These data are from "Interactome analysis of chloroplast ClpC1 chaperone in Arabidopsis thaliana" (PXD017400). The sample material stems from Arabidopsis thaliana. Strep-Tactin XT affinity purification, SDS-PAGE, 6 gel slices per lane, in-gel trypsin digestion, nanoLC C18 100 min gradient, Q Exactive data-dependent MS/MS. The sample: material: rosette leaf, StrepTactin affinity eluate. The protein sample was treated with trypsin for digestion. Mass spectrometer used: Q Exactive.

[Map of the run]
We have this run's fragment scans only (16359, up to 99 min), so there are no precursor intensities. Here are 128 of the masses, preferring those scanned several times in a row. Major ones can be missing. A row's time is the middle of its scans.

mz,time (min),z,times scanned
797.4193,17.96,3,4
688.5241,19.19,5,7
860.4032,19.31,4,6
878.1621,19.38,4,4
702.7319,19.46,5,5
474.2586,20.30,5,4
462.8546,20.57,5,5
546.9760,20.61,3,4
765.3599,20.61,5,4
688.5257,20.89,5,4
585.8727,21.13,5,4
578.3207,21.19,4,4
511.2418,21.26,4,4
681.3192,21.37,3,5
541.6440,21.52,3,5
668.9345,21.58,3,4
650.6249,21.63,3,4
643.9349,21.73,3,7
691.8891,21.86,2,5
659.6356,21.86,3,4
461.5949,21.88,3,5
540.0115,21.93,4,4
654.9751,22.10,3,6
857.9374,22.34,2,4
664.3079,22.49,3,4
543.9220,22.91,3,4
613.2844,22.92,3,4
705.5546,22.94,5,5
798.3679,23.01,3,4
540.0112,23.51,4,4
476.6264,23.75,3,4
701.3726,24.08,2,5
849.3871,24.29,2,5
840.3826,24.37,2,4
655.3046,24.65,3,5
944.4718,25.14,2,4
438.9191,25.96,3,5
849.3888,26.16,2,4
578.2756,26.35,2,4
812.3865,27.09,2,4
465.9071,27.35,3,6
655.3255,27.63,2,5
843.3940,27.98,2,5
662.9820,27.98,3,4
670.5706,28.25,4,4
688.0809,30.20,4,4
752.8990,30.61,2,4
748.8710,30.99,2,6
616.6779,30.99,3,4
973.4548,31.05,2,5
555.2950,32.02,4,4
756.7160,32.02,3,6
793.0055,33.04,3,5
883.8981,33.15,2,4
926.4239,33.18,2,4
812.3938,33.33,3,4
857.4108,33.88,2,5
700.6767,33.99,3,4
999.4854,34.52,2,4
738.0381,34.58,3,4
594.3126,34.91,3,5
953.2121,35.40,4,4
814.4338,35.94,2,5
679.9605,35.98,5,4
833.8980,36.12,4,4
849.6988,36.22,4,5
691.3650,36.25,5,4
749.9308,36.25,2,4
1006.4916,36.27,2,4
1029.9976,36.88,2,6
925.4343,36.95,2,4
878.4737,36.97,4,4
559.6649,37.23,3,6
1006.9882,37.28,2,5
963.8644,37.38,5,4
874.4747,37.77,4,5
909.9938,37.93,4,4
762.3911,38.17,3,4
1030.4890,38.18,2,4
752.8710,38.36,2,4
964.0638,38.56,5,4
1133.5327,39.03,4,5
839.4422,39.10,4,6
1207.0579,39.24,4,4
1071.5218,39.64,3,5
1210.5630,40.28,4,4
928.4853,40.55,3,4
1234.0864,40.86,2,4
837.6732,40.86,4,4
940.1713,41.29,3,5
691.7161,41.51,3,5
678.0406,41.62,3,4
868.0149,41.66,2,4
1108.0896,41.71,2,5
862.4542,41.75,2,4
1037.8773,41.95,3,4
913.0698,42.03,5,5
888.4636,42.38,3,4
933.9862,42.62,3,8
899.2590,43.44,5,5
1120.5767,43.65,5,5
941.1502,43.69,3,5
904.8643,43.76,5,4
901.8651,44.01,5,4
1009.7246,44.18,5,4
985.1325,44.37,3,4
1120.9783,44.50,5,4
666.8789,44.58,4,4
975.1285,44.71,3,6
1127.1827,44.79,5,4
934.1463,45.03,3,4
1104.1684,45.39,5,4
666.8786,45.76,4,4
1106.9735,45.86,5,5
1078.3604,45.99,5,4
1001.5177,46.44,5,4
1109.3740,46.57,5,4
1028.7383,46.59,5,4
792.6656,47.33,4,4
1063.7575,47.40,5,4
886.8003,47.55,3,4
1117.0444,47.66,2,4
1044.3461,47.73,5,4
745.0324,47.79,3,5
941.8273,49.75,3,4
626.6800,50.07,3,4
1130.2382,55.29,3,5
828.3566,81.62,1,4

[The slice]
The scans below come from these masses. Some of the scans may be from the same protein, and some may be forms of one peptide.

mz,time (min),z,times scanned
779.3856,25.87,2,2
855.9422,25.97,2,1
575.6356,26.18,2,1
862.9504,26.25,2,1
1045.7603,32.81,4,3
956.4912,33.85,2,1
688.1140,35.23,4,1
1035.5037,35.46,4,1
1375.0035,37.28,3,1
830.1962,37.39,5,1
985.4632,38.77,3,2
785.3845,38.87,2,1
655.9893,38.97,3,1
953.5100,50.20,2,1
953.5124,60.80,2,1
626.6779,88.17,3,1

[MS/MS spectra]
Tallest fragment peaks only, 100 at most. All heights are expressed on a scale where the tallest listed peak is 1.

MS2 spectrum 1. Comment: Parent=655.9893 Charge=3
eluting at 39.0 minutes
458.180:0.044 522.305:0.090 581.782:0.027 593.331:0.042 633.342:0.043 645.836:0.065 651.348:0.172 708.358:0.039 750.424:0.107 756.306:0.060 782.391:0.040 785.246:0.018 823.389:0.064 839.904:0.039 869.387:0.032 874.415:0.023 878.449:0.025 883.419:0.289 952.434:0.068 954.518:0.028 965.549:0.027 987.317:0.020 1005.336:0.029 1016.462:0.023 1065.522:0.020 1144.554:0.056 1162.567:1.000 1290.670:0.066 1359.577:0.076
Matched peaks: 581.782 -> y(10)^2, 593.331 -> y(5), 645.836 -> y(11)^2, 708.358 -> y(6), 782.391 -> y(13)^2, 823.389 -> y(7), 839.904 -> y(14)^2, 874.415 -> y(15)-H2O^2, 883.419 -> y(15)^2, 952.434 -> y(8), 1065.522 -> y(9), 1144.554 -> y(10)-H2O, 1162.567 -> y(10), 1290.670 -> y(11)
Proposed sequence: SLSDSWKPLEDDADLFK (99%)
Protein: hypothetical protein (At3g29240, A0A384KBC8)

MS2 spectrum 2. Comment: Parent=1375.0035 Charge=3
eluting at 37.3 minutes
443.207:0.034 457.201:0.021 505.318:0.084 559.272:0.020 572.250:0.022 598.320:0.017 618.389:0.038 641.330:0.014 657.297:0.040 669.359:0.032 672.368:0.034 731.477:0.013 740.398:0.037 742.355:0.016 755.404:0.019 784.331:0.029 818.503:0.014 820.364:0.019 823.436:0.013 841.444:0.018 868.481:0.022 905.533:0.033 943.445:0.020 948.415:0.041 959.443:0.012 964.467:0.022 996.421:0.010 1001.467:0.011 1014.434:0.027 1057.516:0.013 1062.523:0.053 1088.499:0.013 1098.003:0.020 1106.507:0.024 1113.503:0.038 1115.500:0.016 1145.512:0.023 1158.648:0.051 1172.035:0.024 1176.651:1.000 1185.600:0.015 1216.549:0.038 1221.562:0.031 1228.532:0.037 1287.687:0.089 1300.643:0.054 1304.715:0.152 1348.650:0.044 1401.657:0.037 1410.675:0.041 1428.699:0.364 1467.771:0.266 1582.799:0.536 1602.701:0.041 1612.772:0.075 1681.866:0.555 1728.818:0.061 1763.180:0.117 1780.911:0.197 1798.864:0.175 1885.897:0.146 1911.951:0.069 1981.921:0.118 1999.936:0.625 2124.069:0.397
Matched peaks: 559.272 -> int. PSSSSL, 572.250 -> int. PSWSN, 598.320 -> b(6), 618.389 -> y(6), 657.297 -> int. PDMVVD, 669.359 -> b(7), 731.477 -> y(7), 740.398 -> b(8), 818.503 -> y(8), 823.436 -> b(9)-H2O, 841.444 -> b(9), 905.533 -> y(9), 943.445 -> b(18)^2, 1057.516 -> b(11), 1062.523 -> y(20)^2, 1098.003 -> b(21)-NH3^2, 1106.507 -> b(21)^2, 1158.648 -> y(12)-H2O, 1172.035 -> b(22)^2, 1176.651 -> y(12), 1185.600 -> b(12), 1221.562 -> b(23)^2, 1287.687 -> y(13)-NH3, 1300.643 -> b(13), 1304.715 -> y(13), 1410.675 -> b(14)-H2O, 1428.699 -> b(14), 1467.771 -> y(14), 1582.799 -> y(15), 1612.772 -> b(16), 1681.866 -> y(16), 1780.911 -> y(17), 1798.864 -> b(17), 1885.897 -> b(18), 1911.951 -> y(18), 1981.921 -> b(19)-H2O, 1999.936 -> b(19), 2124.069 -> y(20)
Proposed sequence: LVAGEQAATSEKDQPSWSNPDMVVDYQPSSSSLITIGSK (99%)
Protein: hypothetical protein (At3g29240, A0A384KBC8)

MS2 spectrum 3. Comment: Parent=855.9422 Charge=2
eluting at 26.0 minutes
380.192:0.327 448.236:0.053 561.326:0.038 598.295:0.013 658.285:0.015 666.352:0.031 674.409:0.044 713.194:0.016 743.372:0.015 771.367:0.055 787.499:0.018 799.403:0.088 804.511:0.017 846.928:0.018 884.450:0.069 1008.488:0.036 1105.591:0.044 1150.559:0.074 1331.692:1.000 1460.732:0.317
Matched peaks: 380.192 -> b(3), 448.236 -> y(4), 561.326 -> y(5), 658.285 -> int. PETGC(cam)L, 666.352 -> y(12)^2, 674.409 -> y(6), 787.499 -> y(7), 799.403 -> y(14)^2, 846.928 -> parent-H2O^2, 1105.591 -> y(10), 1150.559 -> b(10), 1331.692 -> y(12), 1460.732 -> y(13)
Proposed sequence: IHEPETGC(cam)LLIATEK (99%)
Protein: hypothetical protein (At3g29240, A0A384KBC8)

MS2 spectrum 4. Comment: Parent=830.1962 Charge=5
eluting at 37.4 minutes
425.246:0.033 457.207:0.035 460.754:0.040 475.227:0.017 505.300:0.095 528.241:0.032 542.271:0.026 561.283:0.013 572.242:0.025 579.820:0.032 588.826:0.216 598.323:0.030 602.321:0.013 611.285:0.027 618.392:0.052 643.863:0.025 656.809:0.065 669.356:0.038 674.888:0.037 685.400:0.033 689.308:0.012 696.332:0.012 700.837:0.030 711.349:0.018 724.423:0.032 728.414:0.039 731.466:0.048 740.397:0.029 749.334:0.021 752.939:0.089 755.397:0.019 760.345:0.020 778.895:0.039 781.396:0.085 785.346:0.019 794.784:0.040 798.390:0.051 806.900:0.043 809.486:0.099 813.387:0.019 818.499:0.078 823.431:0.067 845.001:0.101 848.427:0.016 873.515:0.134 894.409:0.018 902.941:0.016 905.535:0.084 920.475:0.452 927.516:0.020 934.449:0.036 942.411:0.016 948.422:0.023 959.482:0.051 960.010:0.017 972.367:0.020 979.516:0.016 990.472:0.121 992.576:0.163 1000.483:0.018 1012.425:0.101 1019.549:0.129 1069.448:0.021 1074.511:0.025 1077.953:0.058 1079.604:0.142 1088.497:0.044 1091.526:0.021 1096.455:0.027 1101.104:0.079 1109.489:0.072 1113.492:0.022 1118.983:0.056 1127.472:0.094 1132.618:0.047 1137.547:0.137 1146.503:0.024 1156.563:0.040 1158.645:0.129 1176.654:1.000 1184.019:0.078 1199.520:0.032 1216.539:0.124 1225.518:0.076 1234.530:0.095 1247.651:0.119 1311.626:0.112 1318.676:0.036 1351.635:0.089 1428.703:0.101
Matched peaks: 505.300 -> y(5), 542.271 -> int. PDMVV, 579.820 -> y(12)-H2O^2, 588.826 -> y(12)^2, 598.323 -> b(6), 618.392 -> y(6), 643.863 -> y(13)-H2O^2, 669.356 -> b(7), 731.466 -> y(7), 740.397 -> b(8), 798.390 -> b(16)-NH3^2, 806.900 -> b(16)^2, 818.499 -> y(8), 823.431 -> b(9)-H2O, 902.941 -> y(17)^2, 905.535 -> y(9), 934.449 -> b(18)-H2O^2, 959.482 -> y(18)-H2O^2, 992.576 -> y(10), 1000.483 -> b(19)^2, 1074.511 -> y(20)^2, 1079.604 -> y(11), 1158.645 -> y(12)-H2O, 1176.654 -> y(12), 1311.626 -> y(24)^2, 1351.635 -> y(25)-NH3^2, 1428.703 -> b(14)
Proposed sequence: LVAGEQAATSEKDQPSWSNPDMVVDYQPSSSSLITIGSK and an aluminium ion in place of three protons (+23.958 Da), position not fixed by the fragments (40%)
Protein: hypothetical protein (At3g29240, A0A384KBC8), if the peptide is right

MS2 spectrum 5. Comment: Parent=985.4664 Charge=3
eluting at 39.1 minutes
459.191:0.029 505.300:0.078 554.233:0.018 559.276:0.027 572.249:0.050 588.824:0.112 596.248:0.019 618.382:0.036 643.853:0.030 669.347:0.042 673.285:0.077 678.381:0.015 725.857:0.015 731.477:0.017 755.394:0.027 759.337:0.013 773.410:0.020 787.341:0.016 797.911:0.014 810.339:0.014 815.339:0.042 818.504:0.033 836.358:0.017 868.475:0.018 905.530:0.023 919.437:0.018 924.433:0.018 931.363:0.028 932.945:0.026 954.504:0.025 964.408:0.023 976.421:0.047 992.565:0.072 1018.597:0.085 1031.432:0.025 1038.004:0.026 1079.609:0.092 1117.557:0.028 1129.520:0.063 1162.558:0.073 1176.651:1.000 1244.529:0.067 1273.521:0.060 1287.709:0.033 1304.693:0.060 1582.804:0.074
Compared with scan 2, the neutral mass is about 1168.61 Da lighter. The peaks in common include scan 2's y(6), y(7), y(8), y(9), y(12), y(13) and y(15).
Matched peaks: 459.191 -> int. PDM(ox)V, 505.300 -> y(5), 559.276 -> int. PSSSSL, 572.249 -> int. PSWSN, 588.824 -> y(12)^2, 596.248 -> b(5)-H2O, 618.382 -> y(6), 643.853 -> y(13)-H2O^2, 673.285 -> int. PDM(ox)VVD, 731.477 -> y(7), 787.341 -> a(7), 815.339 -> b(7), 818.504 -> y(8), 905.530 -> y(9), 992.565 -> y(10), 1079.609 -> y(11), 1162.558 -> y(22)-NH3^2, 1176.651 -> y(12), 1273.521 -> b(11), 1304.693 -> y(13), 1582.804 -> y(15)
Proposed sequence: DQPSWSNPDM(ox)VVDYQPSSSSLITIGSK (90%)
Protein: hypothetical protein (At3g29240, A0A384KBC8)

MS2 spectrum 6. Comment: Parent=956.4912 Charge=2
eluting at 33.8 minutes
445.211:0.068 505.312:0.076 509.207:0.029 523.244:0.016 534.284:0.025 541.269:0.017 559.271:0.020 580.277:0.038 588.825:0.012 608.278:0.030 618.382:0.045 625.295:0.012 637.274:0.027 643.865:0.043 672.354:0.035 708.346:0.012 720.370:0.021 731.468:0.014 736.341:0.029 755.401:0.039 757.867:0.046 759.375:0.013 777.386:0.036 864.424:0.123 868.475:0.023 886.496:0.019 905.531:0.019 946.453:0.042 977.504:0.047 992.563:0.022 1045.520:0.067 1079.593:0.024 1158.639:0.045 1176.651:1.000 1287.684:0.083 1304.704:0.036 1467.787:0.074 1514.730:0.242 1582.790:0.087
Against scan 2, this peptide measures about 2211.02 Da lighter. Recurring here: scan 2's y(6), y(7), y(9), y(12), y(13), y(14) and y(15).
Matched peaks: 445.211 -> b(4), 559.271 -> int. PSSSSL, 580.277 -> a(5), 588.825 -> y(12)^2, 608.278 -> b(5), 618.382 -> y(6), 731.468 -> y(7), 736.341 -> b(6), 905.531 -> y(9), 992.563 -> y(10), 1079.593 -> y(11), 1158.639 -> y(12)-H2O, 1176.651 -> y(12), 1287.684 -> y(13)-NH3, 1304.704 -> y(13), 1467.787 -> y(14), 1582.790 -> y(15)
Proposed sequence: MVVDYQPSSSSLITIGSK (99%)
Protein: hypothetical protein (At3g29240, A0A384KBC8)

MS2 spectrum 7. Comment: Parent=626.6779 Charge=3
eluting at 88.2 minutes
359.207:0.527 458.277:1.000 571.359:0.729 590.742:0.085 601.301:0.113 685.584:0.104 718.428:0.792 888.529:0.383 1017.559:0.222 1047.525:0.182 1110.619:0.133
Matched peaks: 359.207 -> y(3), 458.277 -> y(4), 571.359 -> y(5), 718.428 -> y(6), 888.529 -> y(8), 1017.559 -> y(9), 1047.525 -> b(10)
Proposed sequence: LFFGGPLEEGLFLVSPR (90%)
Protein: hypothetical protein (At3g29240, A0A384KBC8)

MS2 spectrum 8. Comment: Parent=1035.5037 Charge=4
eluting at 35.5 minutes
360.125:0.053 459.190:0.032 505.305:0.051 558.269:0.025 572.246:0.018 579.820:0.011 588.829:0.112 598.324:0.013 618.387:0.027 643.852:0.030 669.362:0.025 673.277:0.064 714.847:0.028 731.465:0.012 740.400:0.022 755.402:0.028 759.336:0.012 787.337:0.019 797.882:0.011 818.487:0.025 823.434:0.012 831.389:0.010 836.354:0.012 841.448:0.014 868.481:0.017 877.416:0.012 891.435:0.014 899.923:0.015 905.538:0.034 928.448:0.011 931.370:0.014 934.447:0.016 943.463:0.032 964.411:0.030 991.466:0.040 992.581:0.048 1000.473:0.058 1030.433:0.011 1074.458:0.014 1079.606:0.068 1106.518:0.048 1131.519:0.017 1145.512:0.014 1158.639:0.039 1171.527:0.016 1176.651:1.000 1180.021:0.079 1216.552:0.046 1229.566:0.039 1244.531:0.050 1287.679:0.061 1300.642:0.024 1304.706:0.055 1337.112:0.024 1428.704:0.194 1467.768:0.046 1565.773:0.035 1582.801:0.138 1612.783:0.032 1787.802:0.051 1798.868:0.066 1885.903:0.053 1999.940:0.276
Against scan 2, this peptide measures about 16.00 Da heavier. Recurring here: that scan's y(6), y(7), y(8), y(9), y(12), y(13), y(14) and y(15). Shifted by that mass, divided by the ion's charge: scan 2's b(22)^2 to 1180.021, b(23)^2 to 1229.566.
Matched peaks: 360.125 -> int. PDM(ox), 459.190 -> int. PDM(ox)V, 505.305 -> y(5), 572.246 -> int. PSWSN, 579.820 -> y(12)-H2O^2, 588.829 -> y(12)^2, 598.324 -> b(6), 618.387 -> y(6), 643.852 -> y(13)-H2O^2, 669.362 -> b(7), 714.847 -> b(14)^2, 731.465 -> y(7), 740.400 -> b(8), 797.882 -> b(16)-H2O^2, 818.487 -> y(8), 823.434 -> b(9)-H2O, 841.448 -> b(9), 891.435 -> b(17)-NH3^2, 899.923 -> b(17)^2, 905.538 -> y(9), 934.447 -> b(18)-H2O^2, 943.463 -> b(18)^2, 991.466 -> b(19)-H2O^2, 992.581 -> y(10), 1000.473 -> b(19)^2, 1079.606 -> y(11), 1106.518 -> b(21)^2, 1158.639 -> y(12)-H2O, 1171.527 -> b(22)-NH3^2, 1176.651 -> y(12), 1180.021 -> b(22)^2, 1229.566 -> b(23)^2, 1287.679 -> y(13)-NH3, 1300.642 -> b(13), 1304.706 -> y(13), 1428.704 -> b(14), 1467.768 -> y(14), 1565.773 -> y(15)-NH3, 1582.801 -> y(15), 1612.783 -> b(16), 1798.868 -> b(17), 1885.903 -> b(18), 1999.940 -> b(19)
Proposed sequence: LVAGEQAATSEKDQPSWSNPDM(ox)VVDYQPSSSSLITIGSK (99%)
Protein: hypothetical protein (At3g29240, A0A384KBC8)

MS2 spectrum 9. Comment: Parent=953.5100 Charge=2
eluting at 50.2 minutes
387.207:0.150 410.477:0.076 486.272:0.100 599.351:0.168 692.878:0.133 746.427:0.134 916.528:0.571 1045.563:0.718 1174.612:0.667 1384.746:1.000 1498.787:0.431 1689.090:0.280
Against scan 7, this peptide measures about 27.99 Da heavier. Moved by the same mass: that scan's y(4) to 486.272, y(5) to 599.351, y(6) to 746.427, y(8) to 916.528, y(9) to 1045.563.
Matched peaks: 486.272 -> y(4), 599.351 -> y(5), 692.878 -> y(12)^2, 746.427 -> y(6), 916.528 -> y(8), 1045.563 -> y(9), 1174.612 -> y(10), 1384.746 -> y(12), 1498.787 -> y(14)
Proposed sequence: LFFGGPLEEGLFLVS(fo)PR (85%)
Protein: hypothetical protein (At3g29240, A0A384KBC8)

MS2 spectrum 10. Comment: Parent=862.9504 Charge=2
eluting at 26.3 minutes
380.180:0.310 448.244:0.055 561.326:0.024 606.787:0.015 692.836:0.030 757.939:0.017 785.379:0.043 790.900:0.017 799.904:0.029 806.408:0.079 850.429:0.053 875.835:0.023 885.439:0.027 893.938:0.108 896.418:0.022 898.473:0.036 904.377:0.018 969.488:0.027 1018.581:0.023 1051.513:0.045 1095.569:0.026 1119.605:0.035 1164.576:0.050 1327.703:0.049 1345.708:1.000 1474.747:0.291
Matched peaks: 448.244 -> y(4), 561.326 -> y(5), 806.408 -> y(14)^2, 1119.605 -> y(10), 1164.576 -> b(10), 1327.703 -> y(12)-H2O, 1345.708 -> y(12), 1474.747 -> y(13)
Proposed sequence: IHEPETGC(pam)LLIATEK (35%)
Protein: hypothetical protein (At3g29240, A0A384KBC8), if the peptide is right

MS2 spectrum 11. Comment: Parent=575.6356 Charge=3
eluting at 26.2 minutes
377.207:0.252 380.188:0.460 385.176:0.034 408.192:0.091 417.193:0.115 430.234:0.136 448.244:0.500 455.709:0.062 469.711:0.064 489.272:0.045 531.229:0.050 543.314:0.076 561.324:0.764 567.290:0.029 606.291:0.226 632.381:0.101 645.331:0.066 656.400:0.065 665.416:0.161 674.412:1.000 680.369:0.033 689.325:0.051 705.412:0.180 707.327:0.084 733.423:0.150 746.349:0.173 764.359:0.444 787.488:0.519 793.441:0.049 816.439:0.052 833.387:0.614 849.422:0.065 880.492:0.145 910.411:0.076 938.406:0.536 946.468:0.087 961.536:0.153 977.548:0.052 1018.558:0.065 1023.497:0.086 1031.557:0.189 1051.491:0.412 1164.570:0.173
Relative to scan 3, the neutral mass is about 14.02 Da heavier. Recurring here: scan 3's b(3), y(4), y(5), y(6) and y(7). Moved by the same mass: scan 3's b(10) to 1164.570.
Matched peaks: 377.207 -> y(3), 380.188 -> b(3), 430.234 -> y(4)-H2O, 448.244 -> y(4), 469.711 -> b(8)^2, 543.314 -> y(5)-H2O, 561.324 -> y(5), 606.291 -> b(5), 656.400 -> y(6)-H2O, 674.412 -> y(6), 689.325 -> b(6)-H2O, 707.327 -> b(6), 746.349 -> b(7)-H2O, 764.359 -> b(7), 787.488 -> y(7), 910.411 -> a(8), 938.406 -> b(8), 961.536 -> y(8), 1018.558 -> y(9), 1023.497 -> a(9), 1051.491 -> b(9), 1164.570 -> b(10)
Proposed sequence: IHEPETGC(pam)LLIATEK (90%)
Protein: hypothetical protein (At3g29240, A0A384KBC8)

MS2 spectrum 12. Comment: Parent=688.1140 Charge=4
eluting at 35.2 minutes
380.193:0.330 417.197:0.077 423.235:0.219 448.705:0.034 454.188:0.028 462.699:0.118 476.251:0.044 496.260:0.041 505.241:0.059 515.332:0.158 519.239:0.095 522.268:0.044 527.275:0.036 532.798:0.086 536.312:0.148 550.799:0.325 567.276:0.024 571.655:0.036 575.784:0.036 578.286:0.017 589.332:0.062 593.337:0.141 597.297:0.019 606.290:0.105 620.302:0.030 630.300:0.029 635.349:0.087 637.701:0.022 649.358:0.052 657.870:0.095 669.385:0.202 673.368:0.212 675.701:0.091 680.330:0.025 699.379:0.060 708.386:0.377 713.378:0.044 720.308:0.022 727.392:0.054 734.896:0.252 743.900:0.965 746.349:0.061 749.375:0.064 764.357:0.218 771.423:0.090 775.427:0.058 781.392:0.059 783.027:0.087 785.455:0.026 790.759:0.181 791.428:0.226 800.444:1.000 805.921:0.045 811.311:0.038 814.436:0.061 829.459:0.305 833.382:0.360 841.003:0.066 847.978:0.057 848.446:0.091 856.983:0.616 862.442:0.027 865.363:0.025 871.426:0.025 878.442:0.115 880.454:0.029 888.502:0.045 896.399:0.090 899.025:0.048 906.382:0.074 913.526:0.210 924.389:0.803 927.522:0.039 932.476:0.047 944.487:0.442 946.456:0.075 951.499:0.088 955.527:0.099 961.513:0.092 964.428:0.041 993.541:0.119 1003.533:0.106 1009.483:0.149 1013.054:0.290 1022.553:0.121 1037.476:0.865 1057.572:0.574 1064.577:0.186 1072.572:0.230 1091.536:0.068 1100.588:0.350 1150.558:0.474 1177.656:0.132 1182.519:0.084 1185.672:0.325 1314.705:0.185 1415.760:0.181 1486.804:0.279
Compared with scan 3, the neutral mass is about 1038.56 Da heavier. Recurring here: scan 3's b(3) and b(10). Moved by the same mass: scan 3's y(4) to 1486.804 (y(13) here).
Matched peaks: 380.193 -> b(3), 462.699 -> b(8)^2, 519.239 -> b(9)^2, 536.312 -> y(4), 571.655 -> y(15)^3, 575.784 -> b(10)^2, 593.337 -> y(10)^2, 606.290 -> b(5), 673.368 -> y(5), 699.379 -> y(12)-H2O^2, 708.386 -> y(12)^2, 734.896 -> y(13)-H2O^2, 743.900 -> y(13)^2, 746.349 -> b(7)-H2O, 764.357 -> b(7), 790.759 -> y(21)^3, 800.444 -> y(14)^2, 829.459 -> y(7), 847.978 -> y(15)-H2O^2, 856.983 -> y(15)^2, 896.399 -> a(8), 906.382 -> b(8)-H2O, 913.526 -> y(16)^2, 924.389 -> b(8), 944.487 -> y(8), 993.541 -> y(17)^2, 1009.483 -> a(9), 1013.054 -> y(18)-H2O^2, 1037.476 -> b(9), 1057.572 -> y(9), 1072.572 -> y(19)^2, 1150.558 -> b(10), 1185.672 -> y(10), 1314.705 -> y(11), 1415.760 -> y(12), 1486.804 -> y(13)
Proposed sequence: IHEPETGC(cam)LLIATEKLDGVHIFEK (99%)
Protein: hypothetical protein (At3g29240, A0A384KBC8)

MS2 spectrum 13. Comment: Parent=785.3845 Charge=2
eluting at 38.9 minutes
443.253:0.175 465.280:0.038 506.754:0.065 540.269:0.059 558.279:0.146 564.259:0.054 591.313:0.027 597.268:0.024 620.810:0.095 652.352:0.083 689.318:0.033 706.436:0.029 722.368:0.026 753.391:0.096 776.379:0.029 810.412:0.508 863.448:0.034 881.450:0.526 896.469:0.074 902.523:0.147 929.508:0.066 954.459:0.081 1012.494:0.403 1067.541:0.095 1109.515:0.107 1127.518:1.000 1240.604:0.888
Matched peaks: 443.253 -> b(4), 506.754 -> y(9)^2, 540.269 -> b(5)-H2O, 558.279 -> b(5), 564.259 -> y(10)^2, 620.810 -> y(11)^2, 652.352 -> y(5), 689.318 -> b(6), 753.391 -> y(6), 776.379 -> parent-H2O^2, 810.412 -> y(7), 863.448 -> y(8)-H2O, 881.450 -> y(8), 1012.494 -> y(9), 1109.515 -> y(10)-H2O, 1127.518 -> y(10), 1240.604 -> y(11)
Proposed sequence: (fo)-STILDMAGTFSDKR (50%); or S(fo)TILDMAGTFSDKR (20%); or ST(fo)ILDMAGTFSDKR (15%)
The fragments leave the site open.
Protein: hypothetical protein (At3g29240, A0A384KBC8)

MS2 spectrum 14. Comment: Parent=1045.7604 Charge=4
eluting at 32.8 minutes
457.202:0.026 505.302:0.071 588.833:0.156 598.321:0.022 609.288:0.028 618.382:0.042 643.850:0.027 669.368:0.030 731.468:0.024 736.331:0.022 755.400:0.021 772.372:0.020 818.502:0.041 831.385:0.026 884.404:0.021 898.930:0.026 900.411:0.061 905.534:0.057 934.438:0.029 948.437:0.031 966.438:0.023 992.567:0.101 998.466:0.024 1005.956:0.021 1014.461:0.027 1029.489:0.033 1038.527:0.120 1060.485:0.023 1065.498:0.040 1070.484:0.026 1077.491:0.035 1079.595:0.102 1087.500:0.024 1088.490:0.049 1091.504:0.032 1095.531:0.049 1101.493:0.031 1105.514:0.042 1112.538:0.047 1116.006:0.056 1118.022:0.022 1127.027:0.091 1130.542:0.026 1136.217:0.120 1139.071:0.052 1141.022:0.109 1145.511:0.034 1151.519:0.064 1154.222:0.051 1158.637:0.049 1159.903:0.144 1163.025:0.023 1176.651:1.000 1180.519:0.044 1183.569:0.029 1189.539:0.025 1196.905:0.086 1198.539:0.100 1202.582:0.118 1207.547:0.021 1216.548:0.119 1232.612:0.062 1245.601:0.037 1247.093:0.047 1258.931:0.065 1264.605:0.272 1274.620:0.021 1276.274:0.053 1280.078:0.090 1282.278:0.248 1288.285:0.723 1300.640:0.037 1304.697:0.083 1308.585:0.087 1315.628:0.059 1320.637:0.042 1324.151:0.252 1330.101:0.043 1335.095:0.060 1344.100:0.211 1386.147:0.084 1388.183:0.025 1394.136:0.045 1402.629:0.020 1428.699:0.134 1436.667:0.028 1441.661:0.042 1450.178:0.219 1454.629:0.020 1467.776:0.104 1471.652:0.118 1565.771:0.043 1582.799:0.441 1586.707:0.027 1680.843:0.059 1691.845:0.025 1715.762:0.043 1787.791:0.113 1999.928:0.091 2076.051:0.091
Matched peaks: none
Proposed sequence: none found

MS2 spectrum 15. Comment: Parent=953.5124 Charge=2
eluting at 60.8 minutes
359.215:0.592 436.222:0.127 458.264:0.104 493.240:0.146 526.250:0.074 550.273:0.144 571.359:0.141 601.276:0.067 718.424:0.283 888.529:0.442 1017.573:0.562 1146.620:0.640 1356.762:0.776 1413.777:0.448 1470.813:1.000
Against scan 7, the neutral mass is about 28.00 Da heavier. Shared peaks include scan 7's y(5), y(6), y(8) and y(9).
Matched peaks: 436.222 -> b(3), 458.264 -> y(4), 493.240 -> b(4), 526.250 -> int. PLEEG, 550.273 -> b(5), 571.359 -> y(5), 718.424 -> y(6), 888.529 -> y(8), 1017.573 -> y(9), 1146.620 -> y(10), 1356.762 -> y(12), 1413.777 -> y(13), 1470.813 -> y(14)
Proposed sequence: (fo)-LFFGGPLEEGLFLVSPR (90%)
Protein: hypothetical protein (At3g29240, A0A384KBC8)

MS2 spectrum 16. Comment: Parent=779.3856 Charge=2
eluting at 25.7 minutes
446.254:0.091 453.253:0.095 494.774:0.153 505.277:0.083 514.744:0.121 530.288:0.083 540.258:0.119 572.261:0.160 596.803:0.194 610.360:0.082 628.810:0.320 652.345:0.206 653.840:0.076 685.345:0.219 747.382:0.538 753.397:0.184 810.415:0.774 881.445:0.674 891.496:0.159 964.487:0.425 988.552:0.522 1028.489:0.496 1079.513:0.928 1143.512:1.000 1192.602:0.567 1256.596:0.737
Matched peaks: 505.277 -> y(4), 514.744 -> y(9)^2, 530.288 -> b(5), 540.258 -> y(10)-CH4SO^2, 572.261 -> y(10)^2, 596.803 -> y(11)-CH4SO^2, 628.810 -> y(11)^2, 652.345 -> y(5), 685.345 -> y(12)^2, 747.382 -> parent-CH4SO^2, 753.397 -> y(6), 810.415 -> y(7), 881.445 -> y(8), 964.487 -> y(9)-CH4SO, 1028.489 -> y(9), 1079.513 -> y(10)-CH4SO, 1143.512 -> y(10), 1192.602 -> y(11)-CH4SO, 1256.596 -> y(11)
Proposed sequence: STILDM(ox)AGTFSDKR (99%)
Protein: hypothetical protein (At3g29240, A0A384KBC8)

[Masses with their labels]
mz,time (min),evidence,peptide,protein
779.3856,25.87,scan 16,STILDM(ox)AGTFSDKR,hypothetical protein (A0A384KBC8)
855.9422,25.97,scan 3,IHEPETGC(cam)LLIATEK,hypothetical protein (A0A384KBC8)
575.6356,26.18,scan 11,IHEPETGC(pam)LLIATEK,hypothetical protein (A0A384KBC8)
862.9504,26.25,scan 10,IHEPETGC(pam)LLIATEK (only a guess),"hypothetical protein (A0A384KBC8), if the peptide is right"
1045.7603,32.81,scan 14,unlabelled,-
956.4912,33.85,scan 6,MVVDYQPSSSSLITIGSK,hypothetical protein (A0A384KBC8)
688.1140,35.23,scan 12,IHEPETGC(cam)LLIATEKLDGVHIFEK,hypothetical protein (A0A384KBC8)
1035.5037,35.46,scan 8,LVAGEQAATSEKDQPSWSNPDM(ox)VVDYQPSSSSLITIGSK,hypothetical protein (A0A384KBC8)
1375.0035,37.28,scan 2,LVAGEQAATSEKDQPSWSNPDMVVDYQPSSSSLITIGSK,hypothetical protein (A0A384KBC8)
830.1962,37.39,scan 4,LVAGEQAATSEKDQPSWSNPDMVVDYQPSSSSLITIGSK + an aluminium ion in place of three protons (+23.958 Da) (site open) (only a guess),"hypothetical protein (A0A384KBC8), if the peptide is right"
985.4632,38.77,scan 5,DQPSWSNPDM(ox)VVDYQPSSSSLITIGSK,hypothetical protein (A0A384KBC8)
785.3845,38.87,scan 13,(fo)-STILDMAGTFSDKR (site uncertain),hypothetical protein (A0A384KBC8)
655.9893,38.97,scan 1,SLSDSWKPLEDDADLFK,hypothetical protein (A0A384KBC8)
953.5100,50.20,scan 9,LFFGGPLEEGLFLVS(fo)PR,hypothetical protein (A0A384KBC8)
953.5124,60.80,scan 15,(fo)-LFFGGPLEEGLFLVSPR,hypothetical protein (A0A384KBC8)
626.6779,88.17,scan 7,LFFGGPLEEGLFLVSPR,hypothetical protein (A0A384KBC8)

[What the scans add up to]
- Scans 1, 2, 3, 5, 6, 7, 8, 9, 11, 12, 13, 15 and 16: 8 peptides of hypothetical protein (At3g29240, A0A384KBC8). These scans cover residues 50-66, 85-123, 128-151 and 182-212 of its 317 residues. Scans 4 and 10 may belong here too.